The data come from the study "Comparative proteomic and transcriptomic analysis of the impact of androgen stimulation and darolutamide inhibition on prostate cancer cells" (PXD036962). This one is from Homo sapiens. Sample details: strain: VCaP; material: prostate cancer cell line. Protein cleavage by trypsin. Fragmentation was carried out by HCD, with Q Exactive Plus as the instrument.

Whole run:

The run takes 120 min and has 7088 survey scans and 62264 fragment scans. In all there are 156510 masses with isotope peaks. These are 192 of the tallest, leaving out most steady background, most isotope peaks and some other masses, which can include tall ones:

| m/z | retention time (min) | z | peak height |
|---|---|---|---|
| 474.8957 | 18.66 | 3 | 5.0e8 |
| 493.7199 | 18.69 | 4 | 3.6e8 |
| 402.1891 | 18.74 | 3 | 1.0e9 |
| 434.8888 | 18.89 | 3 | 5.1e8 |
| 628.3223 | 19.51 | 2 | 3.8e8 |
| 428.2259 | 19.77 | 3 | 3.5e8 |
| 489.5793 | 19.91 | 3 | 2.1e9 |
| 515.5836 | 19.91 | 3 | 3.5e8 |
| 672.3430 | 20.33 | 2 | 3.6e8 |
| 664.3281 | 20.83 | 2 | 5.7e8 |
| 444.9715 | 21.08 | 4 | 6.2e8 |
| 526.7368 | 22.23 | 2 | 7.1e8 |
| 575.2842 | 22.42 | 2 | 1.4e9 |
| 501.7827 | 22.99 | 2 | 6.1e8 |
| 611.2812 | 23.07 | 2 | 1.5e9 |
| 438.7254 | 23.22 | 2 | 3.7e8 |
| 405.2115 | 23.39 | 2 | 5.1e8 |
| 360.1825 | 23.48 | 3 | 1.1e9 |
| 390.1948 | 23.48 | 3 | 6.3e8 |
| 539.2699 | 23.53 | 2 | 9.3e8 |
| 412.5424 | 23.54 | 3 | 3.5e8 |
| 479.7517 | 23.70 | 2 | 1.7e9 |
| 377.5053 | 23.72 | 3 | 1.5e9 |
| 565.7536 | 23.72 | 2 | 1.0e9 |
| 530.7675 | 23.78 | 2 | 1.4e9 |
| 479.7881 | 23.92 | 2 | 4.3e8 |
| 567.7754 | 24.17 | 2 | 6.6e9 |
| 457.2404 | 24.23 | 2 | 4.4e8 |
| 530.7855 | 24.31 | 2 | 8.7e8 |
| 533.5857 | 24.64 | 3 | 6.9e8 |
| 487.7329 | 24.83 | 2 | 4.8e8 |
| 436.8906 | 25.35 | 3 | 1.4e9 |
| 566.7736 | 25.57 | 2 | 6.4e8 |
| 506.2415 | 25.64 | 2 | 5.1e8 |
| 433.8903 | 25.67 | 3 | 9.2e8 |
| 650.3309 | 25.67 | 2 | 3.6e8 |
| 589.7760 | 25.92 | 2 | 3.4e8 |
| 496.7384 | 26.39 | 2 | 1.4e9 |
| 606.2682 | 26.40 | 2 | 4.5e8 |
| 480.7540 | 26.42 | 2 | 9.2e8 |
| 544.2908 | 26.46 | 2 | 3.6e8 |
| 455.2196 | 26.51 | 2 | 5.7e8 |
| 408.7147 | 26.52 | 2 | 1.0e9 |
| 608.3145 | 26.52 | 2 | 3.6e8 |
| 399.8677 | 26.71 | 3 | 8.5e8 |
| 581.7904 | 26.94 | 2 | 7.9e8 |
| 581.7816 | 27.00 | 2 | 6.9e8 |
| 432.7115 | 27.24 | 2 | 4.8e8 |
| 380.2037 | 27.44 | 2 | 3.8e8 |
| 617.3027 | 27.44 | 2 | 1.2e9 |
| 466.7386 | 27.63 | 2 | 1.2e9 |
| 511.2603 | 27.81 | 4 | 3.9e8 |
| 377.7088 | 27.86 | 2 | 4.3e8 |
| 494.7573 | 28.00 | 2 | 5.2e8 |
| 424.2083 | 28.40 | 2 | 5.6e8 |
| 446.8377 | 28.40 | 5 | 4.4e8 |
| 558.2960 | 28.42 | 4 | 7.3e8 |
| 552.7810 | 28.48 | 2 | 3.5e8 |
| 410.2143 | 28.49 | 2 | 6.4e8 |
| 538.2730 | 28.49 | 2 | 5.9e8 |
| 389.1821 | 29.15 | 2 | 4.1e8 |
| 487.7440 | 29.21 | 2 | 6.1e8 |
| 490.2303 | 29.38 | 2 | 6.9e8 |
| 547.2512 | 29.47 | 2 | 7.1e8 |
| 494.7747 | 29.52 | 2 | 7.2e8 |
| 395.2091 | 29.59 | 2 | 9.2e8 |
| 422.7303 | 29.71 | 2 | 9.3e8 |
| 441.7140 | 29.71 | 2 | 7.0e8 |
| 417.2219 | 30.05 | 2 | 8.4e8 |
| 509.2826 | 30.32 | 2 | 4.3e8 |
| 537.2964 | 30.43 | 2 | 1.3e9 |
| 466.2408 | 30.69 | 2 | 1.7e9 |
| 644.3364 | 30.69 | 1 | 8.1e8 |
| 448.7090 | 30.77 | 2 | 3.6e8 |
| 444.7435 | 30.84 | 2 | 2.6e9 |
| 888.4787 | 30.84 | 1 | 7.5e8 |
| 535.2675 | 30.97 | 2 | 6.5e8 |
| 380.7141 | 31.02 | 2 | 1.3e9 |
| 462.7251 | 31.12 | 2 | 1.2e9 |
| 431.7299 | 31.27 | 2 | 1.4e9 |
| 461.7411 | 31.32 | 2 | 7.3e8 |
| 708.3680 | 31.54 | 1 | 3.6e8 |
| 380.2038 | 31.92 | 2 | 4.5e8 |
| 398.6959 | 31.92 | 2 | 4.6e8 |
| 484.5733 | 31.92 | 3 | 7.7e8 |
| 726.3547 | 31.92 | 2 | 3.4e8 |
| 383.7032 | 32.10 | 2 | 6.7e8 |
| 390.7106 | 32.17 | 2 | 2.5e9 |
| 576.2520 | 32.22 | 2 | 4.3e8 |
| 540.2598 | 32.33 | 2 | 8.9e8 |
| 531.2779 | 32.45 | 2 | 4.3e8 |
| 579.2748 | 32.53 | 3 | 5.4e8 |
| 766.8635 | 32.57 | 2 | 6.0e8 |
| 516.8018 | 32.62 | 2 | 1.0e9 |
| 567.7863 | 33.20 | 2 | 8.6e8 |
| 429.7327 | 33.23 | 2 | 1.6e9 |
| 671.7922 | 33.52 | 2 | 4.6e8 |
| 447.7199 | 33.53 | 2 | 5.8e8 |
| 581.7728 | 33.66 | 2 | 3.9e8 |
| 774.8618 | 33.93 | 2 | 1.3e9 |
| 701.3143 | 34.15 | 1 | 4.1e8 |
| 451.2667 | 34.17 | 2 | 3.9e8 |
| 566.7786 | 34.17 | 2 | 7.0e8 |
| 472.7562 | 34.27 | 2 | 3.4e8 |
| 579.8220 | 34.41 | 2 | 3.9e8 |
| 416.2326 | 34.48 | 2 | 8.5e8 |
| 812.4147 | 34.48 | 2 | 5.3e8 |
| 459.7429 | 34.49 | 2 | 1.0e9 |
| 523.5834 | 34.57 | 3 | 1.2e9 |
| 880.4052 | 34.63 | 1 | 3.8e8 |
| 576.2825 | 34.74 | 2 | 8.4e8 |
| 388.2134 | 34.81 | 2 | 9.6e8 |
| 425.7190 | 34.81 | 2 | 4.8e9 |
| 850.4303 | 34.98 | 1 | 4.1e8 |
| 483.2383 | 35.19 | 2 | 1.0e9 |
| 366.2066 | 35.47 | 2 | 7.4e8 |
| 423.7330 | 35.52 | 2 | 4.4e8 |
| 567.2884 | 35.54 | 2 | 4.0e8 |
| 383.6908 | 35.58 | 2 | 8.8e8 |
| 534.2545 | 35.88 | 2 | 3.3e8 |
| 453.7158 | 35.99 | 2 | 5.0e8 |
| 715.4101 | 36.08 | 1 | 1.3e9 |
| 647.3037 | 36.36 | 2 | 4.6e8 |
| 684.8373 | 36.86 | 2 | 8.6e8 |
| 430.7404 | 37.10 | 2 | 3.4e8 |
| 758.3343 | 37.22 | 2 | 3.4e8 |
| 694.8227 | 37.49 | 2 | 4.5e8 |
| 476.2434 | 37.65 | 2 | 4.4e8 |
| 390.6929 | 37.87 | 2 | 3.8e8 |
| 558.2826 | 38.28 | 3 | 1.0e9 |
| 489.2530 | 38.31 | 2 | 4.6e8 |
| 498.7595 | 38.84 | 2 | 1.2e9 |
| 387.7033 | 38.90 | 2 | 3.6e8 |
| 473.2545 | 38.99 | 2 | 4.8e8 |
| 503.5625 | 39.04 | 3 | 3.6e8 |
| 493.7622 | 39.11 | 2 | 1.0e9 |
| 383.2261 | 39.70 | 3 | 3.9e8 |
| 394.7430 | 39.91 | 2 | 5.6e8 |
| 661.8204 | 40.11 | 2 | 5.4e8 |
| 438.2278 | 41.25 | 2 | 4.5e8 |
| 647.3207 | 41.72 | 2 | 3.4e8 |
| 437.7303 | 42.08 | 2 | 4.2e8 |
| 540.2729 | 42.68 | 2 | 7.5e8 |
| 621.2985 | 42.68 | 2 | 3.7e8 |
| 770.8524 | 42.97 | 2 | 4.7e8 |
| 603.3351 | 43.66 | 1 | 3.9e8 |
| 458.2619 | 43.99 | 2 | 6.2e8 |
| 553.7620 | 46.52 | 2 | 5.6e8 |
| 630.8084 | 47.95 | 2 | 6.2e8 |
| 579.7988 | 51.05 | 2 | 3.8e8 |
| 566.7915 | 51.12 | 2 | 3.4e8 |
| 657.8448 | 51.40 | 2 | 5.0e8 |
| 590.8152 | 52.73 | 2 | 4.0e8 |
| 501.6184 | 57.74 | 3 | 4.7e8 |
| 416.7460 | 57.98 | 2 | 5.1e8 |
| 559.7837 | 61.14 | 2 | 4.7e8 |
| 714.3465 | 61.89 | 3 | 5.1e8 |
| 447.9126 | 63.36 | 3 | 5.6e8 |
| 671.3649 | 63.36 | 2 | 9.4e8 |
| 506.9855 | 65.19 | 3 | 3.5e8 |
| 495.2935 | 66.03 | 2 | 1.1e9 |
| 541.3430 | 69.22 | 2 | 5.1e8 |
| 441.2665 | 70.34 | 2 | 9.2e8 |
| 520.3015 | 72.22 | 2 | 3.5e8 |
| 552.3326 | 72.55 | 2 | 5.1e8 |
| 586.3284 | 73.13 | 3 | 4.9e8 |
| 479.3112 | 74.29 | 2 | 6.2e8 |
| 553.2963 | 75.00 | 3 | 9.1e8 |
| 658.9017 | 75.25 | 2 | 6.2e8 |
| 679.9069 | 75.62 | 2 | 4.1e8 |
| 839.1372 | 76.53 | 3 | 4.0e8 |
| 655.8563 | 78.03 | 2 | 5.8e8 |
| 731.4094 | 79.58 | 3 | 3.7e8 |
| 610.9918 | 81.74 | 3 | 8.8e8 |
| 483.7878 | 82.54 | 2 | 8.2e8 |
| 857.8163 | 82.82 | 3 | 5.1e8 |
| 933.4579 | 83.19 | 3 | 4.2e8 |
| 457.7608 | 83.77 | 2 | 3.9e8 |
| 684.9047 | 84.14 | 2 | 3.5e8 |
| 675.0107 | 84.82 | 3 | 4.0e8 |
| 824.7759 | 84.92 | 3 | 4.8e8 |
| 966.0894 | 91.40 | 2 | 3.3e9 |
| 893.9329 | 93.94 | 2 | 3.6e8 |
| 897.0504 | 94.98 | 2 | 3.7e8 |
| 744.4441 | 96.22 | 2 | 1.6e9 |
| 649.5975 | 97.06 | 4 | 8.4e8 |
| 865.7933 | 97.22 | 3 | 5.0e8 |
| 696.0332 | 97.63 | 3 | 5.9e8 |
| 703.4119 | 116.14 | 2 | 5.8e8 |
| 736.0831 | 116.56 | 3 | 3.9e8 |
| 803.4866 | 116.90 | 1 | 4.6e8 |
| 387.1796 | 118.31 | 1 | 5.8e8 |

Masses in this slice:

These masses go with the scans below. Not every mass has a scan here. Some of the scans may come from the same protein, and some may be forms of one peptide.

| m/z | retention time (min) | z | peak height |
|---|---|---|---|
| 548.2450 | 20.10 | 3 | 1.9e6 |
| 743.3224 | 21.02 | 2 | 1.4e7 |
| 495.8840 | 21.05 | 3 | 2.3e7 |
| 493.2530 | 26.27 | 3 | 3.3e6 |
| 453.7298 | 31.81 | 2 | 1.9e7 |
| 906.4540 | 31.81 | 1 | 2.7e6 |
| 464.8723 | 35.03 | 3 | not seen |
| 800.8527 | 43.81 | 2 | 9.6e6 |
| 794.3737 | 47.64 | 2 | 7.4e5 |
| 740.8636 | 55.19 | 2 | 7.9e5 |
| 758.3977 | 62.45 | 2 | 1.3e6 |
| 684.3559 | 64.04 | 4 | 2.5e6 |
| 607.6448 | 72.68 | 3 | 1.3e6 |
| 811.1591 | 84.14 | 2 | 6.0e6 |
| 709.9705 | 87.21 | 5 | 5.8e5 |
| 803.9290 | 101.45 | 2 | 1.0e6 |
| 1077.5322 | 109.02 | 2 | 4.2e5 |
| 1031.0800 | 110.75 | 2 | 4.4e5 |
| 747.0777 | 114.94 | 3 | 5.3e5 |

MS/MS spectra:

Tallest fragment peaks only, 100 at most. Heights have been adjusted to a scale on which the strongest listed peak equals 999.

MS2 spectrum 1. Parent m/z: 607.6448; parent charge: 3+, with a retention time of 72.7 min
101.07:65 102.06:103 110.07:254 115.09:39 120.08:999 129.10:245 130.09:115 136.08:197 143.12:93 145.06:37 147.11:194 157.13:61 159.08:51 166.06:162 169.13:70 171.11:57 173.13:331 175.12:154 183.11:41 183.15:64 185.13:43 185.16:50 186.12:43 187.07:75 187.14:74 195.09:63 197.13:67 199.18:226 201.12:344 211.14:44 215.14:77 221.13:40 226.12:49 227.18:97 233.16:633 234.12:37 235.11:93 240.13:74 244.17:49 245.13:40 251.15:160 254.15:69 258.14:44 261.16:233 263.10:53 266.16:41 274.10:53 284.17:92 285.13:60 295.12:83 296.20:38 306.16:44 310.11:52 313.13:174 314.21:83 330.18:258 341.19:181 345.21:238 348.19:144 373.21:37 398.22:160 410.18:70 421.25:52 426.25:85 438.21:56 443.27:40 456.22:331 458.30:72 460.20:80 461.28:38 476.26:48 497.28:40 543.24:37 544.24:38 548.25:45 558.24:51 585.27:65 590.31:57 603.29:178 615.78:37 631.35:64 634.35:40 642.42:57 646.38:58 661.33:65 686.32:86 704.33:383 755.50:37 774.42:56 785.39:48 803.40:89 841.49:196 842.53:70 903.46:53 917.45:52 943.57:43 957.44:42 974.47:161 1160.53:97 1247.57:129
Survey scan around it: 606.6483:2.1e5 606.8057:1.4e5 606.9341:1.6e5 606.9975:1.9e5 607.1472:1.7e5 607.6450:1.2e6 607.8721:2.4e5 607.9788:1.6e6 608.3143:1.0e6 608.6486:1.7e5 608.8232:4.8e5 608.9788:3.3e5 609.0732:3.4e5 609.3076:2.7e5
Peak assignments:
- y1 +K, 147.11
- y2 +H, 284.17
- y3 +G, 341.19
- y4 +N[Deamidated], 456.22
- y5 +F, 603.29
- y6 +T, 704.33
- y7 +V, 803.40
- y8 +N, 917.45
- y9 +G, 974.47
- y11 +GE, 1160.53
- y12 +S, 1247.57
- b2 +IF, 261.16
- b3 +S, 348.19
- b4 +L, 461.28
- y1-H2O, 129.10
- y1-NH3, 130.09
- y2-H2O, 266.16
- y4-H2O, 438.21
- y6-H2O, 686.32
- y7-H2O, 785.39
- y9-NH3, 957.44
- b3-H2O, 330.18
- b4-H2O, 443.27
- a2, 233.16
- int SG, 145.06
- int GE-CO, 159.08
- int SL-CO, 173.13
- int SL-H2O, 183.11
- int GE, 187.07
- int GH, 195.09
- int LL-CO, 199.18
- int SL, 201.12
- int LL, 227.18
- int FS, 235.11
- int LSG-H2O, 240.13
- int LSG, 258.14
- int FN[Deamidated], 263.10
- int SGE, 274.10
- int SLL-H2O, 296.20
- int N[Deamidated]GH, 310.11
- int SLL, 314.21
- imm(E), 102.06
- imm(H), 110.07
- imm(F), 120.08
Possible sequences:
- IFSLLSGEGNVTFN[Deamidated]GHK | secure
Source protein: WD repeat-containing protein 3 (WDR3, Q9UNX4)

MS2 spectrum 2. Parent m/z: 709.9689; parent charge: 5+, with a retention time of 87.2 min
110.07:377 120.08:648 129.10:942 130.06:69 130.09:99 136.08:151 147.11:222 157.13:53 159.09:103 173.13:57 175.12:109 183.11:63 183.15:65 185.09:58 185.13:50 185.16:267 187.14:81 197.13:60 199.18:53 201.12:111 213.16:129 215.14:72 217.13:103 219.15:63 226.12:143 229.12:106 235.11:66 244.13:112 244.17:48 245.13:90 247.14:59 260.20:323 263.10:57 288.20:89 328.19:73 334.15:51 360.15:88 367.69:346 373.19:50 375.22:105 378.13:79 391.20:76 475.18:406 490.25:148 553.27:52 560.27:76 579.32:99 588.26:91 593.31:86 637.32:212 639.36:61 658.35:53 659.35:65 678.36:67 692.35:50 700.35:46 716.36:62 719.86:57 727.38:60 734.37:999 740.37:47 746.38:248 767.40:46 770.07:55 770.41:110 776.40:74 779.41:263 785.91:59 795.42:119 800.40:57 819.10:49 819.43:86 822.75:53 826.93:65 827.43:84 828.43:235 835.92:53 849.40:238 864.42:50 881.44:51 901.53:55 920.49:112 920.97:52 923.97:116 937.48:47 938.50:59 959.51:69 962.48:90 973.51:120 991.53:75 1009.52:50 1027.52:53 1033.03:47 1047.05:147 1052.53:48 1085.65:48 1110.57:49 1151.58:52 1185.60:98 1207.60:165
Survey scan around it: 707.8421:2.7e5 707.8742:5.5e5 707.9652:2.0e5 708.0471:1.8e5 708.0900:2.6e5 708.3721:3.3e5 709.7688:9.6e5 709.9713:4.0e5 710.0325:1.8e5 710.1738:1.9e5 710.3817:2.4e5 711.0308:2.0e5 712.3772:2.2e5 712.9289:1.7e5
Peak assignments:
- y1 +K, 147.11
- y2 +L, 260.20
- y3 +D, 375.22
- y4 +D, 490.25
- y5 +F, 637.32
- y6 +P, 734.37
- y6^2, 367.69
- y7 +D, 849.40
- y8 +L, 962.48
- y17^2, 937.48
- b2 +FD, 263.10
- b3 +K, 391.20
- b8, 864.42
- b11 +LAH, 1185.60
- b11^2, 593.31
- b16^2, 835.92
- b21^3, 727.38
- b22^3 +G, 746.38
- b23^3 +V, 779.41
- b24^3 +F, 828.43
- y1-H2O, 129.10
- y1-NH3, 130.09
- y6-H2O, 716.36
- b3-H2O, 373.19
- b14-H2O^2, 719.86
- b15-H2O^2, 776.40
- b16-H2O^2, 826.93
- a2, 235.11
- int AL-CO, 157.13
- int SL-CO, 173.13
- int SL-H2O, 183.11
- int PS, 185.09
- int AL, 185.13
- int VL-CO, 185.16
- int LT-CO, 187.14
- int LT-H2O, 197.13
- int SL, 201.12
- int VL, 213.16
- int LT, 215.14
- int PF-CO, 217.13
- int VF-CO, 219.15
- int LD, 229.12
- int DK, 244.13
- int PF, 245.13
- int VF, 247.14
- int VLD, 328.19
- int DPF, 360.15
- int FDD, 378.13
- int DPFD, 475.18
- imm(H), 110.07
- imm(F), 120.08
- b16-H2O^2 isotope, 827.43
Possible sequences:
- FDKPGFTALAHPSSLTIGTTHGVFVLDPFDDLK at M+2 | secure
Source protein: Fucose-1-phosphate guanylyltransferase (FPGT, O14772)

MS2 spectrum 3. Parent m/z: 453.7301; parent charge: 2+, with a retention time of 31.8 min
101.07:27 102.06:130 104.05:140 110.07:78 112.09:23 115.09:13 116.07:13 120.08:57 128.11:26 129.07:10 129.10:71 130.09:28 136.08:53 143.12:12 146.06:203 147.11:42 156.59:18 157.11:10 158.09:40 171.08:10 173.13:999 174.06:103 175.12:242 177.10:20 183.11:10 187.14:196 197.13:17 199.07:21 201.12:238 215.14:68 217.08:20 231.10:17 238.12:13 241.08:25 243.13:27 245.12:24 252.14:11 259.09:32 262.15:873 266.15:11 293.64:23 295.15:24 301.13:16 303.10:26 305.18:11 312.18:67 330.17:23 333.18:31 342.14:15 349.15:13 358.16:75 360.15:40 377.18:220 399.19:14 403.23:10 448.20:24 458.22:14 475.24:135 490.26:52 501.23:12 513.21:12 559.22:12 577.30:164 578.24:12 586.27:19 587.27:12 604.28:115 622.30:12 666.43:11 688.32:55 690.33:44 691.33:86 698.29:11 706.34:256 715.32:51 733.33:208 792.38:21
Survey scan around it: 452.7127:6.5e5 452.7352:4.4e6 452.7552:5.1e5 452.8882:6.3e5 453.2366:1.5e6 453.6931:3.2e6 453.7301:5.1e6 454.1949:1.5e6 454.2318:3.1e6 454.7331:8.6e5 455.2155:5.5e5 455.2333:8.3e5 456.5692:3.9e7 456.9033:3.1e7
Peak assignments:
- y1 +R, 175.12
- y2 +S, 262.15
- y3 +N[Deamidated], 377.18
- y4 +I, 490.26
- y5 +S, 577.30
- y6 +E, 706.34
- b2 +SL, 201.12
- b3 +E, 330.17
- y1-H2O, 157.11
- y1-NH3, 158.09
- y2-NH3, 245.12
- y3-NH3, 360.15
- y6-H2O, 688.32
- b2-H2O, 183.11
- b4-H2O, 399.19
- b7-NH3, 715.32
- a2, 173.13
- int ES-H2O, 199.07
- int LE-CO, 215.14
- int ES, 217.08
- int LE, 243.13
- imm(E), 102.06
- imm(R-NH3), 112.09
Possible sequences:
- SLESIN[Deamidated]SR | secure
Source protein: Large ribosomal subunit protein eL30 (RPL30, P62888)

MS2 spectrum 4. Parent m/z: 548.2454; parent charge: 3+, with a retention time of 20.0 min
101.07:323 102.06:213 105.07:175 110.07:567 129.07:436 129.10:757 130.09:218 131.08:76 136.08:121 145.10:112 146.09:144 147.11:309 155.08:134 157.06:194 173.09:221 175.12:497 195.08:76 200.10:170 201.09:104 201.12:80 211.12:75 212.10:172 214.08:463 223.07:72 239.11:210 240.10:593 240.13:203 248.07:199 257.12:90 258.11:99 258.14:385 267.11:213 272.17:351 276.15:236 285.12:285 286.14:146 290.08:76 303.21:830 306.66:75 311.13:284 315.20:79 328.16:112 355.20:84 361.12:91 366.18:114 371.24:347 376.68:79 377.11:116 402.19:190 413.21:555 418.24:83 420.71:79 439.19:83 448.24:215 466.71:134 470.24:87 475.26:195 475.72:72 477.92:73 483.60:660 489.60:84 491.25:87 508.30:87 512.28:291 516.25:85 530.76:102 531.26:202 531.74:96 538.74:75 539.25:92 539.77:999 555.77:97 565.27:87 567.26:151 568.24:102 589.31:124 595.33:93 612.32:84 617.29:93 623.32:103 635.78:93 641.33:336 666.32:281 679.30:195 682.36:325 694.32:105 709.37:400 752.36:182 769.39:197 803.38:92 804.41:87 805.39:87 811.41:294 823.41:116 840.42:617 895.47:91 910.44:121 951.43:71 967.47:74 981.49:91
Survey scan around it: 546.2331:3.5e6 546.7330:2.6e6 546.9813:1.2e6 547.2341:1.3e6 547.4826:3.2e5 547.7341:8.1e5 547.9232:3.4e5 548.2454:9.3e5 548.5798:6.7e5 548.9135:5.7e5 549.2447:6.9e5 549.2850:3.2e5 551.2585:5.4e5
Peak assignments:
- y1 +R, 175.12
- y2 +K, 303.21
- y3 +N[Deamidated], 418.24
- y4 +G, 475.26
- y5 +H, 612.32
- y5^2, 306.66
- y6 +P, 709.37
- y7 +N, 823.41
- y8 +S, 910.44
- y9 +A, 981.49
- y9^2, 491.25
- y10^2 +E, 555.77
- y11^2 +C[Carbamidomethyl], 635.78
- y12^2 +S, 679.30
- b3 +DGI, 286.14
- a3, 258.14
- int C[Carbamidomethyl]EA, 361.12
- int SC[Carbamidomethyl]E, 377.11
- imm(E), 102.06
- imm(H), 110.07
Possible sequences:
- DGISC[Carbamidomethyl]EASNPHGN[Deamidated]KR | secure
Source protein: Basal cell adhesion molecule (BCAM, P50895)

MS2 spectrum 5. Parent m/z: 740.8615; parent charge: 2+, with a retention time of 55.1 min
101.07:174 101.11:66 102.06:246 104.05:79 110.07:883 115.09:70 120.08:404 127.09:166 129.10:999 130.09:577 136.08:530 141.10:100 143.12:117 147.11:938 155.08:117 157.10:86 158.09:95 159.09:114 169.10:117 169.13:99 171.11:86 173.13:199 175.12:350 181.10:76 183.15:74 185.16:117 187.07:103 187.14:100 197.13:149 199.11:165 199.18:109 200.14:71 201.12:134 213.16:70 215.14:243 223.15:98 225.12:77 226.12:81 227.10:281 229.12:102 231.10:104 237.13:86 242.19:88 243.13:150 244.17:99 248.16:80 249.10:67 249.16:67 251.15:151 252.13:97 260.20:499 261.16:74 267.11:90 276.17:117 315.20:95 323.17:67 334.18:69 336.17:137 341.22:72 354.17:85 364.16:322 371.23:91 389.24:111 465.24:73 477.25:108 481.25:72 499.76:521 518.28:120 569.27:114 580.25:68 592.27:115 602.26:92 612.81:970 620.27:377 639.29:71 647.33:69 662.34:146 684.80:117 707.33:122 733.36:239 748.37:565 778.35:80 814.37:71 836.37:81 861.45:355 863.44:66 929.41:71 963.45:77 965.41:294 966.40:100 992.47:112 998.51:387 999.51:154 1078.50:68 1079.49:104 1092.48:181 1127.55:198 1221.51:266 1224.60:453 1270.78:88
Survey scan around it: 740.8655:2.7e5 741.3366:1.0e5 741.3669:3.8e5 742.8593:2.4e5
Peak assignments:
- y1 +K, 147.11
- y2 +L, 260.20
- y3 +E, 389.24
- y4 +E, 518.28
- y5 +E, 647.33
- y6 +T, 748.37
- y7 +I, 861.45
- y8 +H, 998.51
- y8^2, 499.76
- y9 +E, 1127.55
- y10 +P, 1224.60
- y10^2, 612.81
- y11^2 +V, 662.34
- b3 +[Formyl]-EVP, 354.17
- b5 +EH, 620.27
- b6 +I, 733.36
- b8 +TE, 963.45
- b9 +E, 1092.48
- b10 +E, 1221.51
- y1-H2O, 129.10
- y1-NH3, 130.09
- y2-H2O, 242.19
- y3-H2O, 371.23
- b5-H2O, 602.26
- a2, 229.12
- a5, 592.27
- int VP-CO, 169.13
- int IT-CO, 187.14
- int VP, 197.13
- int PE-CO, 199.11
- int IT, 215.14
- int HI-CO, 223.15
- int EL-H2O, 225.12
- int PE, 227.10
- int TE, 231.10
- int EL, 243.13
- int EH-H2O, 249.10
- int HI, 251.15
- int EH, 267.11
- int PEH, 364.16
- int PEHITE, 707.33
- imm(K), 101.11
- imm(E), 102.06
- imm(H), 110.07
Possible sequences:
- [Formyl]-EVPEHITEEELK | probable
Source protein: tRNA methyltransferase 10 homolog C (TRMT10C, Q7L0Y3)

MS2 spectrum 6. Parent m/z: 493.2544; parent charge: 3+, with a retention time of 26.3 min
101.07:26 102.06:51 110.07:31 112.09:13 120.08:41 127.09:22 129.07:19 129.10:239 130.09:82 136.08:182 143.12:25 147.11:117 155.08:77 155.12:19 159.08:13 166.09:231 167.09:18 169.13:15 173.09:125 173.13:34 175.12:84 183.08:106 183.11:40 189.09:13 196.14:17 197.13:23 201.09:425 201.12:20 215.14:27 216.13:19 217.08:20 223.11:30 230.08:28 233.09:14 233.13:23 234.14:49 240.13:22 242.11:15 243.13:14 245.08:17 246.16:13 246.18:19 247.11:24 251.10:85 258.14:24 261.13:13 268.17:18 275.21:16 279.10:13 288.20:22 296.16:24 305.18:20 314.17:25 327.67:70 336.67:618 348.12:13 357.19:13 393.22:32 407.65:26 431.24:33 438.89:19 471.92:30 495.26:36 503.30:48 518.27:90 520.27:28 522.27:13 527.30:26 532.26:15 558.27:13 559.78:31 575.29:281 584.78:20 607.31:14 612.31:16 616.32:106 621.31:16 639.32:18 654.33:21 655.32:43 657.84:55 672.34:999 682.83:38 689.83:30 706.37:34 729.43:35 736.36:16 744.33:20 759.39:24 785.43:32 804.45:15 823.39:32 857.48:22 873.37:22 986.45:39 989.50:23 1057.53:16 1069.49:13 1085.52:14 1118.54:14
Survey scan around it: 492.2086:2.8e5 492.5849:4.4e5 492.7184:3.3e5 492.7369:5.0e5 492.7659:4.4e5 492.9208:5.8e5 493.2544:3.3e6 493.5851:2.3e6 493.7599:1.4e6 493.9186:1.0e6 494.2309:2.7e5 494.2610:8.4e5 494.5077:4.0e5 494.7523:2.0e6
Peak assignments: nothing assigned
Possible sequences: not identified

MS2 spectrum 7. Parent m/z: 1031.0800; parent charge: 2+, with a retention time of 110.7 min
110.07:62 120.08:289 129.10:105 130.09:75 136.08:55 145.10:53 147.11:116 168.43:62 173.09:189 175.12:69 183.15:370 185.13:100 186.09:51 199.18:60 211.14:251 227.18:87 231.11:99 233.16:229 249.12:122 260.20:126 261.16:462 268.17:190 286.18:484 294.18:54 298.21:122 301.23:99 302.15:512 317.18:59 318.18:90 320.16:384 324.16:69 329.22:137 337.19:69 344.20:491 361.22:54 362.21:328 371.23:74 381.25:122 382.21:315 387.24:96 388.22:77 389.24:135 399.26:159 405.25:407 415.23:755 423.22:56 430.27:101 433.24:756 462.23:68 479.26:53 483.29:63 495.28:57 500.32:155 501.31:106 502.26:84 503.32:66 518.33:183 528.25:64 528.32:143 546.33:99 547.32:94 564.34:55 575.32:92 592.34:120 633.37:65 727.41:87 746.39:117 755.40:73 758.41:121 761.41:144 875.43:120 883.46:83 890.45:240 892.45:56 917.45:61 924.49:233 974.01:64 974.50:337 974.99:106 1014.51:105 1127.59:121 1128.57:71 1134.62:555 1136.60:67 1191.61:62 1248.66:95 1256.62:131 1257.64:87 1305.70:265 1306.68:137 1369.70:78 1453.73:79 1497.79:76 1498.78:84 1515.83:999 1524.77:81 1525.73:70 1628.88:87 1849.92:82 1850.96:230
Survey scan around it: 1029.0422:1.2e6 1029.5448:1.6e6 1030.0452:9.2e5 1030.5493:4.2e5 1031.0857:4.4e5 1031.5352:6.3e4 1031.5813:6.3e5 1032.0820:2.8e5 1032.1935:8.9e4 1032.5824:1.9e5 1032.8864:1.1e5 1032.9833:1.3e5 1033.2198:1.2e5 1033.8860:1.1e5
Peak assignments:
- y1 +K, 147.11
- y2 +L, 260.20
- y3 +E, 389.24
- y5 +ML, 633.37
- y6 +Q, 761.41
- y7 +Y, 924.49
- y9 +PI, 1134.62
- y10 +N, 1248.66
- y11 +G, 1305.70
- y13 +PL, 1515.83
- y13^2, 758.41
- y14 +L, 1628.88
- b2 +IF, 261.16
- b3 +T, 362.21
- b4 +A, 433.24
- b5 +L, 546.33
- y1-H2O, 129.10
- y1-NH3, 130.09
- y3-H2O, 371.23
- y13-H2O, 1497.79
- y13-NH3, 1498.78
- b3-H2O, 344.20
- b4-H2O, 415.23
- b5-H2O, 528.32
- a2, 233.16
- a4, 405.25
- a5, 518.33
- int TA-CO, 145.10
- int TA, 173.09
- int LP-CO, 183.15
- int AL, 185.13
- int LP, 211.14
- int FT-H2O, 231.11
- int FT, 249.12
- int PLG, 268.17
- int TAL, 286.18
- int FTA-H2O, 302.15
- int FTA, 320.16
- int LPLG, 381.25
- int PLGN, 382.21
- int PLGNP, 479.26
- int PLGNPI, 592.34
- int PIYQML, 746.39
- imm(F), 120.08
- imm(Y), 136.08
Possible sequences:
- IFTALPLGNPIYQMLELK | secure
Source protein: Fucose-1-phosphate guanylyltransferase (FPGT, O14772)

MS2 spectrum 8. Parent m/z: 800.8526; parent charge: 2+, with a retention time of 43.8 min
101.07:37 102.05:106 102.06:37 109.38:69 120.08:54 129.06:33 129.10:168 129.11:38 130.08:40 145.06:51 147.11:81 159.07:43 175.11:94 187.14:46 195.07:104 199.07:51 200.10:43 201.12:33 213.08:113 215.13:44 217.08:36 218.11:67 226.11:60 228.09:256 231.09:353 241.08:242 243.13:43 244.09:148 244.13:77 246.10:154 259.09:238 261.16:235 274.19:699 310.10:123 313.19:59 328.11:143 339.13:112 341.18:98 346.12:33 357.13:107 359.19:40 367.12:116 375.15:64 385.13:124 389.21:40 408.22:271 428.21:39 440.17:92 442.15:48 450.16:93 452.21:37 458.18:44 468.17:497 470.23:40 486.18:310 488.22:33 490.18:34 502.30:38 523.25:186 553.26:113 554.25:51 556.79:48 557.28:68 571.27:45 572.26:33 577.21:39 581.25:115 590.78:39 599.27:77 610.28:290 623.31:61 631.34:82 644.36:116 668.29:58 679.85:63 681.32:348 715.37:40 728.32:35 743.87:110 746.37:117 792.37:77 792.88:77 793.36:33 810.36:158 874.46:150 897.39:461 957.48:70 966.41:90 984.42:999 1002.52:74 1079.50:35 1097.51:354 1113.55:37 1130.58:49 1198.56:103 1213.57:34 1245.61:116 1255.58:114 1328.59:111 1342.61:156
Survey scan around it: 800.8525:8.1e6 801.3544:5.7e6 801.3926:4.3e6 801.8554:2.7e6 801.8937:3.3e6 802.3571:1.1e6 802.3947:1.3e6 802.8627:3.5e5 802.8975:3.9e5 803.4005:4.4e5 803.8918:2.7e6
Peak assignments:
- y2 +NK, 261.16
- y3 +F, 408.22
- y4 +D, 523.25
- y5 +S, 610.28
- y6 +A, 681.32
- y7 +E, 810.36
- y8 +S, 897.39
- y9 +S, 984.42
- y10 +L, 1097.51
- y11 +T, 1198.56
- y12 +G, 1255.58
- y13 +S, 1342.61
- b2 +EE, 259.09
- y2-NH3, 244.13
- y9-H2O, 966.41
- y10-H2O, 1079.50
- y11-H2O^2, 590.78
- b3-H2O, 328.11
- b4-H2O, 385.13
- b5-H2O, 486.18
- b6-H2O, 599.27
- int SGTL, 359.19
- int ESGT, 375.15
Possible sequences:
- EESGTLSSEASDFNK | secure
Source protein: Coiled-coil domain-containing protein 186 (CCDC186, Q7Z3E2)

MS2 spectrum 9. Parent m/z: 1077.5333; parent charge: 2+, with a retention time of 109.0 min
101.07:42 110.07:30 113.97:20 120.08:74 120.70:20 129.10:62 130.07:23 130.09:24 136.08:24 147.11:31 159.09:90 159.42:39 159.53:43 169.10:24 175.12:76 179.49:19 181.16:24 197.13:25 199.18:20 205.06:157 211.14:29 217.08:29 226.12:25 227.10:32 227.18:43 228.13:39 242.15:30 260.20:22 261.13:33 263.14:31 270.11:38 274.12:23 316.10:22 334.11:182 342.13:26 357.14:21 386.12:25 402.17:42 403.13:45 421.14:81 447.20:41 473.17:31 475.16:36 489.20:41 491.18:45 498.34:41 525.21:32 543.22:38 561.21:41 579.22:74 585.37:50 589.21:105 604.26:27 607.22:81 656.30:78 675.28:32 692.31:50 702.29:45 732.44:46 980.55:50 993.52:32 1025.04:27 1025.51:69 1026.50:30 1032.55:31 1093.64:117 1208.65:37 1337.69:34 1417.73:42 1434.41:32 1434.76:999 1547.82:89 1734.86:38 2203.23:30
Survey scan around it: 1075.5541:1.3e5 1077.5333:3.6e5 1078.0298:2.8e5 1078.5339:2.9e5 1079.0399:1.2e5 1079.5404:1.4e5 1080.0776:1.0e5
Peak assignments:
- y1 +R, 175.12
- y4 +PIL, 498.34
- y5 +S, 585.37
- y6 +F, 732.44
- y8 +FT, 980.55
- y9 +L, 1093.64
- y10 +D, 1208.65
- y11 +E, 1337.69
- y12 +P, 1434.76
- y13 +I, 1547.82
- b2 +M[Oxidation]G, 205.06
- b3 +E, 334.11
- b4 +S, 421.14
- b5 +W, 607.22
- y12-NH3, 1417.73
- b3-CH4SO, 270.11
- b3-H2O, 316.10
- b4-H2O, 403.13
- b5-CH4SO, 543.22
- b5-H2O, 589.21
- b6-CH4SO, 656.30
- b6-H2O, 702.29
- a5, 579.22
- int IL-CO, 199.18
- int IP, 211.14
- int ES, 217.08
- int PE, 227.10
- int IL, 227.18
- int SW, 274.12
- int PED, 342.13
- imm(F), 120.08
- imm(W), 159.09
Possible sequences:
- M[Oxidation]GESWIPEDLFTFSPILR | secure
Source protein: Heme A synthase COX15 (COX15, Q7KZN9)

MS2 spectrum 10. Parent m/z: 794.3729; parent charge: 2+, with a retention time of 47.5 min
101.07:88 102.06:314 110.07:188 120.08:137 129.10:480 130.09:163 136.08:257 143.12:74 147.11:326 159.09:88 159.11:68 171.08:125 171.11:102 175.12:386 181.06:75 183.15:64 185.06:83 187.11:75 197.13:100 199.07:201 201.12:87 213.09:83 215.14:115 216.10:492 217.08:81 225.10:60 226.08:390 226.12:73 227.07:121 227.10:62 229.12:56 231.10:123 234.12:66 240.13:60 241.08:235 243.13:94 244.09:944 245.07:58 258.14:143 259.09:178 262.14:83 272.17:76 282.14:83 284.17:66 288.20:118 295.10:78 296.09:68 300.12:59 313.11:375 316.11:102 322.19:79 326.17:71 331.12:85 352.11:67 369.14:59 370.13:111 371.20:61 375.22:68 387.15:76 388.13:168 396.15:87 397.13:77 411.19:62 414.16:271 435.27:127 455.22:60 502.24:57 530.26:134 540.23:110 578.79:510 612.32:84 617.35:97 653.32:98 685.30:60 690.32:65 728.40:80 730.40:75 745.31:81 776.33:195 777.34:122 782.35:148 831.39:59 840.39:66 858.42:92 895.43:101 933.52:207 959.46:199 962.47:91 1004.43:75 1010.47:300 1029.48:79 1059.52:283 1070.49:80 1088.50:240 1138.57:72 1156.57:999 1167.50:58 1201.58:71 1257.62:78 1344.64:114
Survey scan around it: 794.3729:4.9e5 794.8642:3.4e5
Peak assignments:
- y1 +K, 147.11
- y2 +D, 262.14
- y3 +L, 375.22
- y5 +LE, 617.35
- y8 +SEE, 962.47
- y9 +P, 1059.52
- y9^2, 530.26
- y10 +P, 1156.57
- y10^2, 578.79
- y11 +T, 1257.62
- b2 +NE, 244.09
- b3 +S, 331.12
- y1-H2O, 129.10
- y1-NH3, 130.09
- y7-NH3, 858.42
- b2-H2O, 226.08
- b2-NH3, 227.07
- b3-H2O, 313.11
- b4-H2O, 414.16
- a2, 216.10
- int PPS, 282.14
- int PPSE, 411.19
- int PPSEE, 540.23
- int PPSEEL, 653.32
- imm(E), 102.06
Possible sequences:
- NESTPPSEELELDK | secure
Source protein: tRNA methyltransferase 10 homolog C (TRMT10C, Q7L0Y3)

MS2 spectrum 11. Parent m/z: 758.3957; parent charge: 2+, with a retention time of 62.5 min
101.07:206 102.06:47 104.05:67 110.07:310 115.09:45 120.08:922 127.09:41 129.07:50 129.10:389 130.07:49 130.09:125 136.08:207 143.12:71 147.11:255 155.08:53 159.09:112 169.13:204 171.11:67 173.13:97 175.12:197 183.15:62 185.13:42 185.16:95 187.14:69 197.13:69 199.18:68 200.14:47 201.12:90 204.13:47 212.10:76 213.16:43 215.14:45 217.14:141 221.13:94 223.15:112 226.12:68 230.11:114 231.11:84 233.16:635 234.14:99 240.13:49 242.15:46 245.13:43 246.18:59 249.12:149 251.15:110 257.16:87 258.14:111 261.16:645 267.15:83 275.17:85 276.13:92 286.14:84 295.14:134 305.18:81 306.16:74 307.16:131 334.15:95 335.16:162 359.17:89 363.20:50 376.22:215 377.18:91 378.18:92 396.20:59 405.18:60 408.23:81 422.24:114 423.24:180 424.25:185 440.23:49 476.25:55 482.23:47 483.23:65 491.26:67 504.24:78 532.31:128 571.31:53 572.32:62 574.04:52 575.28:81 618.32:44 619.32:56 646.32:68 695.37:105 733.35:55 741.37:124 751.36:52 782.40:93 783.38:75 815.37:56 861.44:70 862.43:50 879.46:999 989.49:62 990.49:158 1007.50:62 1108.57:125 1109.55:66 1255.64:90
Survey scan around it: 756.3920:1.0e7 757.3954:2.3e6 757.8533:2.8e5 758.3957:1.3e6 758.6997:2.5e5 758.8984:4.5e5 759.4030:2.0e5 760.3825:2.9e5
Peak assignments:
- y1 +K, 147.11
- y2 +S, 234.14
- y3 +A, 305.18
- y4 +A, 376.22
- y6 +GV, 532.31
- y7 +Y, 695.37
- y8 +S, 782.40
- y9 +P, 879.46
- y9^2, 440.23
- y10 +Q, 1007.50
- y11 +T, 1108.57
- y12 +F, 1255.64
- b2 +IF, 261.16
- b3 +F, 408.23
- y1-H2O, 129.10
- y1-NH3, 130.09
- y9-H2O, 861.44
- y9-NH3, 862.43
- y10-H2O, 989.49
- y10-NH3, 990.49
- b4-H2O, 491.26
- b5-H2O, 619.32
- a2, 233.16
- int VA-CO, 143.12
- int VA, 171.11
- int TQ-H2O, 212.10
- int FT-CO, 221.13
- int QP, 226.12
- int TQ, 230.11
- int FT-H2O, 231.11
- int VAA, 242.15
- int FT, 249.12
- int FF-CO, 267.15
- int FF, 295.14
- int FTQ-H2O, 359.17
- int FTQ, 377.18
- int PSYG, 405.18
- int PSYGV, 504.24
- int PSYGVA, 575.28
- imm(Q), 101.07
- imm(F), 120.08
- imm(Y), 136.08
Possible sequences:
- IFFTQPSYGVAASK | secure
Source protein: E3 ubiquitin-protein ligase RNFT1 (RNFT1, Q5M7Z0)

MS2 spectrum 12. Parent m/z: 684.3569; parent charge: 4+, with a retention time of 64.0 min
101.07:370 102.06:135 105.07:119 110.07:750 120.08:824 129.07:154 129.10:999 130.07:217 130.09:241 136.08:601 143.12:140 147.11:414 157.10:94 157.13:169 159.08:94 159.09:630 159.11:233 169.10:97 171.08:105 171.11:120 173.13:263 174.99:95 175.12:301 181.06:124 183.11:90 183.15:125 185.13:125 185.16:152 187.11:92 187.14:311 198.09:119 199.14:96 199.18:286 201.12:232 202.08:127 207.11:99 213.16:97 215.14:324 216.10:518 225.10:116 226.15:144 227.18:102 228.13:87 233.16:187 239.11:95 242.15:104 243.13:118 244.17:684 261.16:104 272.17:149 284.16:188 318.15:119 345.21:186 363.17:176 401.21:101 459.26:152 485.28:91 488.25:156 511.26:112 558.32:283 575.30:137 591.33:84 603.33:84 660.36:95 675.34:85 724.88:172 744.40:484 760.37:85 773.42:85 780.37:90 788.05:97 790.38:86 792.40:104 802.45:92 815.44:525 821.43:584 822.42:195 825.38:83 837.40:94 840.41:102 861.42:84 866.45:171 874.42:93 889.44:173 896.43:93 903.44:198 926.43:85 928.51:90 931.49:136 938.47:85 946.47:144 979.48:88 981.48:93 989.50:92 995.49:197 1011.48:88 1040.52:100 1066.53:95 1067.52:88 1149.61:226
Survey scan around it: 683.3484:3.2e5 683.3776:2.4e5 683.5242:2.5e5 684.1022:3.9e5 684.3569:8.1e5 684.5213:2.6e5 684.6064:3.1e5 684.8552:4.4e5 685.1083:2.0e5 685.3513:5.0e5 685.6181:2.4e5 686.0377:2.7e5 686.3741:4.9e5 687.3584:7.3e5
Peak assignments: nothing assigned
Possible sequences: none found

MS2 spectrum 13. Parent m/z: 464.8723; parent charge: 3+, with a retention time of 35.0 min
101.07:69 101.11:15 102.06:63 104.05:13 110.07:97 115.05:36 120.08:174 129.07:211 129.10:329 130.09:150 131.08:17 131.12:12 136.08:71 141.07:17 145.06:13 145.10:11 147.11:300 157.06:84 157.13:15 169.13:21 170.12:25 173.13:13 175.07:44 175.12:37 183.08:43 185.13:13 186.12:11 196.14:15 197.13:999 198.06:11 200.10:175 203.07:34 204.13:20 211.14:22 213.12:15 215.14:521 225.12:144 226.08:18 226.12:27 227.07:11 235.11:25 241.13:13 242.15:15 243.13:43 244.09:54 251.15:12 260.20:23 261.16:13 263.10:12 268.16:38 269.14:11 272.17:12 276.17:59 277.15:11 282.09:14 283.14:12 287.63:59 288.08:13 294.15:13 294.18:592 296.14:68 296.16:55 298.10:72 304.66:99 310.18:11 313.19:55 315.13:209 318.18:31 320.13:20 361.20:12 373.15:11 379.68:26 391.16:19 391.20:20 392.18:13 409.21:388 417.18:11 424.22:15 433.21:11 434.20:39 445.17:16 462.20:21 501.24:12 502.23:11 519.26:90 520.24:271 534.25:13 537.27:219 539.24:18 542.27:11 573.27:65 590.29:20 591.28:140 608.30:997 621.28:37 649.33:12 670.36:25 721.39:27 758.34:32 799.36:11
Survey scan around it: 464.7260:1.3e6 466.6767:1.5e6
Peak assignments:
- y1 +K, 147.11
- y2 +N, 261.16
- y2^2, 131.08
- y3 +G, 318.18
- y4 +N[Deamidated], 433.21
- y5 +T, 534.25
- y6 +S, 621.28
- y7 +H, 758.34
- y7^2, 379.68
- b2 +SD, 203.07
- y1-H2O, 129.10
- y1-NH3, 130.09
- a2, 175.07
- imm(K), 101.11
- imm(H), 110.07
- imm(F), 120.08
Possible sequences:
- SDGDFLHSTN[Deamidated]GNK | probable
Source protein: Ceramide transfer protein (CERT1, Q9Y5P4)

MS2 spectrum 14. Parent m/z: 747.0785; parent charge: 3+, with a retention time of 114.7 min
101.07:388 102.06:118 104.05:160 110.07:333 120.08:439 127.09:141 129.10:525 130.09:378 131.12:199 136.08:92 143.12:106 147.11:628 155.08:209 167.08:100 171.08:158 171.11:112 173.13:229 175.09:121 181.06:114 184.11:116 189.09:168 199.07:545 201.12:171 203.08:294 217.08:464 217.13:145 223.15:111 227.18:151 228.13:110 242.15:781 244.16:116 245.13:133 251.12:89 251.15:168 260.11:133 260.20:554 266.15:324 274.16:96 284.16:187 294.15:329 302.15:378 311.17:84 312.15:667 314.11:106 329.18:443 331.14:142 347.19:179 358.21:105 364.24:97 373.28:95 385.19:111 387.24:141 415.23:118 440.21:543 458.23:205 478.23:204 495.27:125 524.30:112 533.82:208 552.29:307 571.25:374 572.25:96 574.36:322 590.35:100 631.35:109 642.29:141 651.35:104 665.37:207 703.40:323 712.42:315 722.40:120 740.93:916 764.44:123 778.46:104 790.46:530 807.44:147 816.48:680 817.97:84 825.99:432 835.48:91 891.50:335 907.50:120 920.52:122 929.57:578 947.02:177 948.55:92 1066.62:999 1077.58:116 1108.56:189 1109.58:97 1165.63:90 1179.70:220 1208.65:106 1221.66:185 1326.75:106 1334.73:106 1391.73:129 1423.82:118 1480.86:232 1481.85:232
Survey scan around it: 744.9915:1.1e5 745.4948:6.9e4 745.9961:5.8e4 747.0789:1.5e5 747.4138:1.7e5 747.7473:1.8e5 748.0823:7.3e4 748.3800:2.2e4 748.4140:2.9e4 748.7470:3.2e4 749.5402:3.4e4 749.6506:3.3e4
Peak assignments:
- y1 +K, 147.11
- y2 +L, 260.20
- y3 +L, 373.28
- y4^2 +N, 244.16
- y5 +S, 574.36
- y6 +E, 703.40
- y7 +L, 816.48
- y8 +I, 929.57
- y9 +H, 1066.62
- y9^2, 533.82
- y10 +L, 1179.70
- y10^2, 590.35
- y11 +F, 1326.75
- y12 +P, 1423.82
- y12^2, 712.42
- y13 +G, 1480.86
- y13^2, 740.93
- y14^2 +V, 790.46
- y15^2 +A, 825.99
- y16^2 +M, 891.50
- b2 +ES, 217.08
- b4 +LQ, 458.23
- y1-H2O, 129.10
- y1-NH3, 130.09
- y17-NH3^2, 947.02
- b2-H2O, 199.07
- b3-H2O, 312.15
- b4-H2O, 440.21
- b5-H2O, 571.25
- b6-H2O, 642.29
- a1, 102.06
- a2, 189.09
- int GP-CO, 127.09
- int AV-CO, 143.12
- int GP, 155.08
- int AV, 171.11
- int SL-CO, 173.13
- int MA-CO, 175.09
- int SL, 201.12
- int MA, 203.08
- int PF-CO, 217.13
- int LH-CO, 223.15
- int IL, 227.18
- int NL, 228.13
- int LQ, 242.15
- int PF, 245.13
- int LH, 251.15
- int QM, 260.11
- int GPF, 302.15
- int SLQ-H2O, 311.17
- int SLQ, 329.18
- int QMA, 331.14
- int PFL, 358.21
- int LHI, 364.24
- int GPFL, 415.23
- int PFLH, 495.27
- imm(Q), 101.07
- imm(M), 104.05
- imm(H), 110.07
- imm(F), 120.08
- y13 isotope, 1481.85
Possible sequences:
- ESLQMAVGPFLHILESNLLK | secure
Source protein: Lysophosphatidic acid phosphatase type 6 (ACP6, Q9NPH0)

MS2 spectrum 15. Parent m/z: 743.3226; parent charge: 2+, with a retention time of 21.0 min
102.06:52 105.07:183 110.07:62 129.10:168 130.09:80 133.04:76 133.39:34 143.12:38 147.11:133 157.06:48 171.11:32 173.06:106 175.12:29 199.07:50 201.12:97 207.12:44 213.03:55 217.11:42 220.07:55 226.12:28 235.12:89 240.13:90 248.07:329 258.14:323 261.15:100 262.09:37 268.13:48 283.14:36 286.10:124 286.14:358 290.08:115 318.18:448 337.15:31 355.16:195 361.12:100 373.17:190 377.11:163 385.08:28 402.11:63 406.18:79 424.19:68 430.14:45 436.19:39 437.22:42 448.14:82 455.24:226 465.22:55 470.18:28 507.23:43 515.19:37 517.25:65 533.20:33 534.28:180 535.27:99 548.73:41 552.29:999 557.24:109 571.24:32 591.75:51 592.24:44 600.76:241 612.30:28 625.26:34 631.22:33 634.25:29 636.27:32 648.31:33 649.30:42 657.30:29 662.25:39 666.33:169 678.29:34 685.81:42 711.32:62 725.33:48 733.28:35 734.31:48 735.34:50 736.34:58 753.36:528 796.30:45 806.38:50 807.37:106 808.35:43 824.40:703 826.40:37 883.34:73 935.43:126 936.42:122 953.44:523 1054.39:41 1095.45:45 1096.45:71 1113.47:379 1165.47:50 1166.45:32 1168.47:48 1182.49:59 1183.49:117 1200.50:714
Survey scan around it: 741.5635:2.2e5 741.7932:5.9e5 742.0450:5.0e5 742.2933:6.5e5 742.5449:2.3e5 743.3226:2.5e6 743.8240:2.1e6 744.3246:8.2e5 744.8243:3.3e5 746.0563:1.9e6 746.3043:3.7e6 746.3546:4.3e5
Relative to scan 4, the neutral mass is about 157.08 Da lighter. Recurring here: that scan's b3. Moved by the same mass: scan 4's y3 to 261.15 (y2 here), y4 to 318.18 (y3 here), y5 to 455.24 (y4 here), y6 to 552.29 (y5 here), y7 to 666.33 (y6 here).
Peak assignments:
- y1 +K, 147.11
- y2 +N, 261.15
- y3 +G, 318.18
- y4 +H, 455.24
- y5 +P, 552.29
- y6 +N, 666.33
- y7 +S, 753.36
- y8 +A, 824.40
- y9 +E, 953.44
- y10 +C[Carbamidomethyl], 1113.47
- y10^2, 557.24
- y11 +S, 1200.50
- y11^2, 600.76
- y12^2 +I, 657.30
- y13^2 +G, 685.81
- b2 +DG, 173.06
- b3 +I, 286.14
- b4 +S, 373.17
- b5 +C[Carbamidomethyl], 533.20
- b6 +E, 662.25
- b7 +A, 733.28
- b11, 1168.47
- y1-H2O, 129.10
- y1-NH3, 130.09
- y4-H2O, 437.22
- y6-NH3, 649.30
- y7-NH3, 736.34
- y8-H2O, 806.38
- y8-NH3, 807.37
- y9-H2O, 935.43
- y9-NH3, 936.42
- y10-H2O, 1095.45
- y10-NH3, 1096.45
- y10-NH3^2, 548.73
- y11-H2O, 1182.49
- y11-NH3, 1183.49
- y11-H2O^2, 591.75
- y11-NH3^2, 592.24
- b3-H2O, 268.13
- b4-H2O, 355.16
- b5-H2O, 515.19
- a3, 258.14
- a6, 634.25
- precursor-H2O^2, 734.31
- int GI-CO, 143.12
- int GI, 171.11
- int IS, 201.12
- int PH-CO, 207.12
- int SC[Carbamidomethyl]-CO, 220.07
- int PH, 235.12
- int SC[Carbamidomethyl], 248.07
- int C[Carbamidomethyl]E-CO, 262.09
- int C[Carbamidomethyl]E, 290.08
- int C[Carbamidomethyl]EA, 361.12
- int SC[Carbamidomethyl]E, 377.11
- int NPHG, 406.18
- int SNPH, 436.19
- imm(E), 102.06
- imm(H), 110.07
- imm(C(cam)), 133.04
Possible sequences:
- DGISC[Carbamidomethyl]EASNPHGNK | secure
Source protein: Basal cell adhesion molecule (BCAM, P50895)

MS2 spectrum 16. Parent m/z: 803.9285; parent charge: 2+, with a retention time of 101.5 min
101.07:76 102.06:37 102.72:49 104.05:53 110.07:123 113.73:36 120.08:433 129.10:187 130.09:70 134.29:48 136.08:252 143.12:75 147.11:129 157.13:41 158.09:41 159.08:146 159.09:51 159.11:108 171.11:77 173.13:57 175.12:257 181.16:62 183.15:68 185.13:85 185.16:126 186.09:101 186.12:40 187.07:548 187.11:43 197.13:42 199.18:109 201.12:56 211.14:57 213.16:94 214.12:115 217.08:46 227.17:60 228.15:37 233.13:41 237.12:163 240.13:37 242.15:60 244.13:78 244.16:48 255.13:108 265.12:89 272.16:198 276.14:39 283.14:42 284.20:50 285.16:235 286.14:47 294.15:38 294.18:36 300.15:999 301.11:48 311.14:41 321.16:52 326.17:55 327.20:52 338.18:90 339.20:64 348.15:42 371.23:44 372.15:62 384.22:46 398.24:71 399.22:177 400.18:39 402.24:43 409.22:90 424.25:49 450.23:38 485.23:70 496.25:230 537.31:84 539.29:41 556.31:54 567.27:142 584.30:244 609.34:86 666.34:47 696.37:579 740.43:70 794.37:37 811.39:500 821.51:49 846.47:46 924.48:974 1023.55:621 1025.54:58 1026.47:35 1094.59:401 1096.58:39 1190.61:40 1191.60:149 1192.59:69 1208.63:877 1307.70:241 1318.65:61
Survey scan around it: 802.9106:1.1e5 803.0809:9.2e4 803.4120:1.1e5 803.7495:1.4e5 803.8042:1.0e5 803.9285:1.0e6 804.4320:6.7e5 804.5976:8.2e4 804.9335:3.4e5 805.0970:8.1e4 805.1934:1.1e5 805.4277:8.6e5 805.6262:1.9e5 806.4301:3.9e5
Peak assignments:
- y1 +R, 175.12
- y2 +Y, 338.18
- y3 +A, 409.22
- y4 +S, 496.25
- y5 +L, 609.34
- y6 +S, 696.37
- y7 +D, 811.39
- y8 +I, 924.48
- y9 +V, 1023.55
- y10 +A, 1094.59
- y11 +N, 1208.63
- y12 +V, 1307.70
- b2 +DA, 187.07
- b3 +L, 300.15
- b4 +V, 399.22
- b6 +NA, 584.30
- y1-NH3, 158.09
- y2-NH3, 321.16
- y7-NH3, 794.37
- y10-NH3^2, 539.29
- y11-H2O, 1190.61
- y11-NH3, 1191.60
- b6-NH3, 567.27
- b7-NH3, 666.34
- a2, 159.08
- a3, 272.16
- a6, 556.31
- int AV-CO, 143.12
- int AL-CO, 157.13
- int AV, 171.11
- int SL-CO, 173.13
- int AL, 185.13
- int LV-CO, 185.16
- int NA, 186.09
- int VN-CO, 186.12
- int SL, 201.12
- int LV, 213.16
- int VN, 214.12
- int ALV, 284.20
- int VNA, 285.16
- int LVN, 327.20
- int VNAV, 384.22
- int ALVN, 398.24
- imm(Y), 136.08
Possible sequences:
- DALVNAVIDSLSAYR | secure
Source protein: Protein transport protein Sec24A (SEC24A, O95486)

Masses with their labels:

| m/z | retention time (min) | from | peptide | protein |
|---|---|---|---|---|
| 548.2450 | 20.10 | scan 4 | DGISC[Carbamidomethyl]EASNPHGN[Deamidated]KR | BCAM |
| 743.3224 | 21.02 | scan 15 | DGISC[Carbamidomethyl]EASNPHGNK | BCAM |
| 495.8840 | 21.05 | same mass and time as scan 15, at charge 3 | DGISC[Carbamidomethyl]EASNPHGNK | BCAM |
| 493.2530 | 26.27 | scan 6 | not assigned | - |
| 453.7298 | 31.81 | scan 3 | SLESIN[Deamidated]SR | RPL30 |
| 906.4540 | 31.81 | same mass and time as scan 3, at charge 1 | SLESIN[Deamidated]SR | RPL30 |
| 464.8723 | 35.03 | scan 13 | SDGDFLHSTN[Deamidated]GNK | CERT1 |
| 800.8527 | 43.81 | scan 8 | EESGTLSSEASDFNK | CCDC186 |
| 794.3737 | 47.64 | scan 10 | NESTPPSEELELDK | TRMT10C |
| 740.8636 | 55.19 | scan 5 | [Formyl]-EVPEHITEEELK | TRMT10C |
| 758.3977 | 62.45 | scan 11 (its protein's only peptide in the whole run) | IFFTQPSYGVAASK | RNFT1 (rests on one peptide) |
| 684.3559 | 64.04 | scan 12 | not assigned | - |
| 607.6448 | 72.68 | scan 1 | IFSLLSGEGNVTFN[Deamidated]GHK | WDR3 |
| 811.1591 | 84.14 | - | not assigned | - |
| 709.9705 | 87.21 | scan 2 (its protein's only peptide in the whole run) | FDKPGFTALAHPSSLTIGTTHGVFVLDPFDDLK at M+2 | FPGT (rests on one peptide) |
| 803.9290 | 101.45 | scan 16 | DALVNAVIDSLSAYR | SEC24A |
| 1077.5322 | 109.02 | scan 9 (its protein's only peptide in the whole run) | M[Oxidation]GESWIPEDLFTFSPILR | COX15 (rests on one peptide) |
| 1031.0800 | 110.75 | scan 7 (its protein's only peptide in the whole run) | IFTALPLGNPIYQMLELK | FPGT (rests on one peptide) |
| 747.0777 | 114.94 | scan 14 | ESLQMAVGPFLHILESNLLK | ACP6 |

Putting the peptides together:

- Scans 2 and 7: 2 peptides of Fucose-1-phosphate guanylyltransferase (FPGT, O14772). These scans cover residues 143-160 and 196-228 of its 607 residues.
- Scans 4 and 15: 2 peptides of Basal cell adhesion molecule (BCAM, P50895). These scans cover residues 518-532 of its 628 residues.
- Scans 5 and 10: 2 peptides of tRNA methyltransferase 10 homolog C (TRMT10C, Q7L0Y3). These scans cover residues 52-65 and 107-118 of its 403 residues.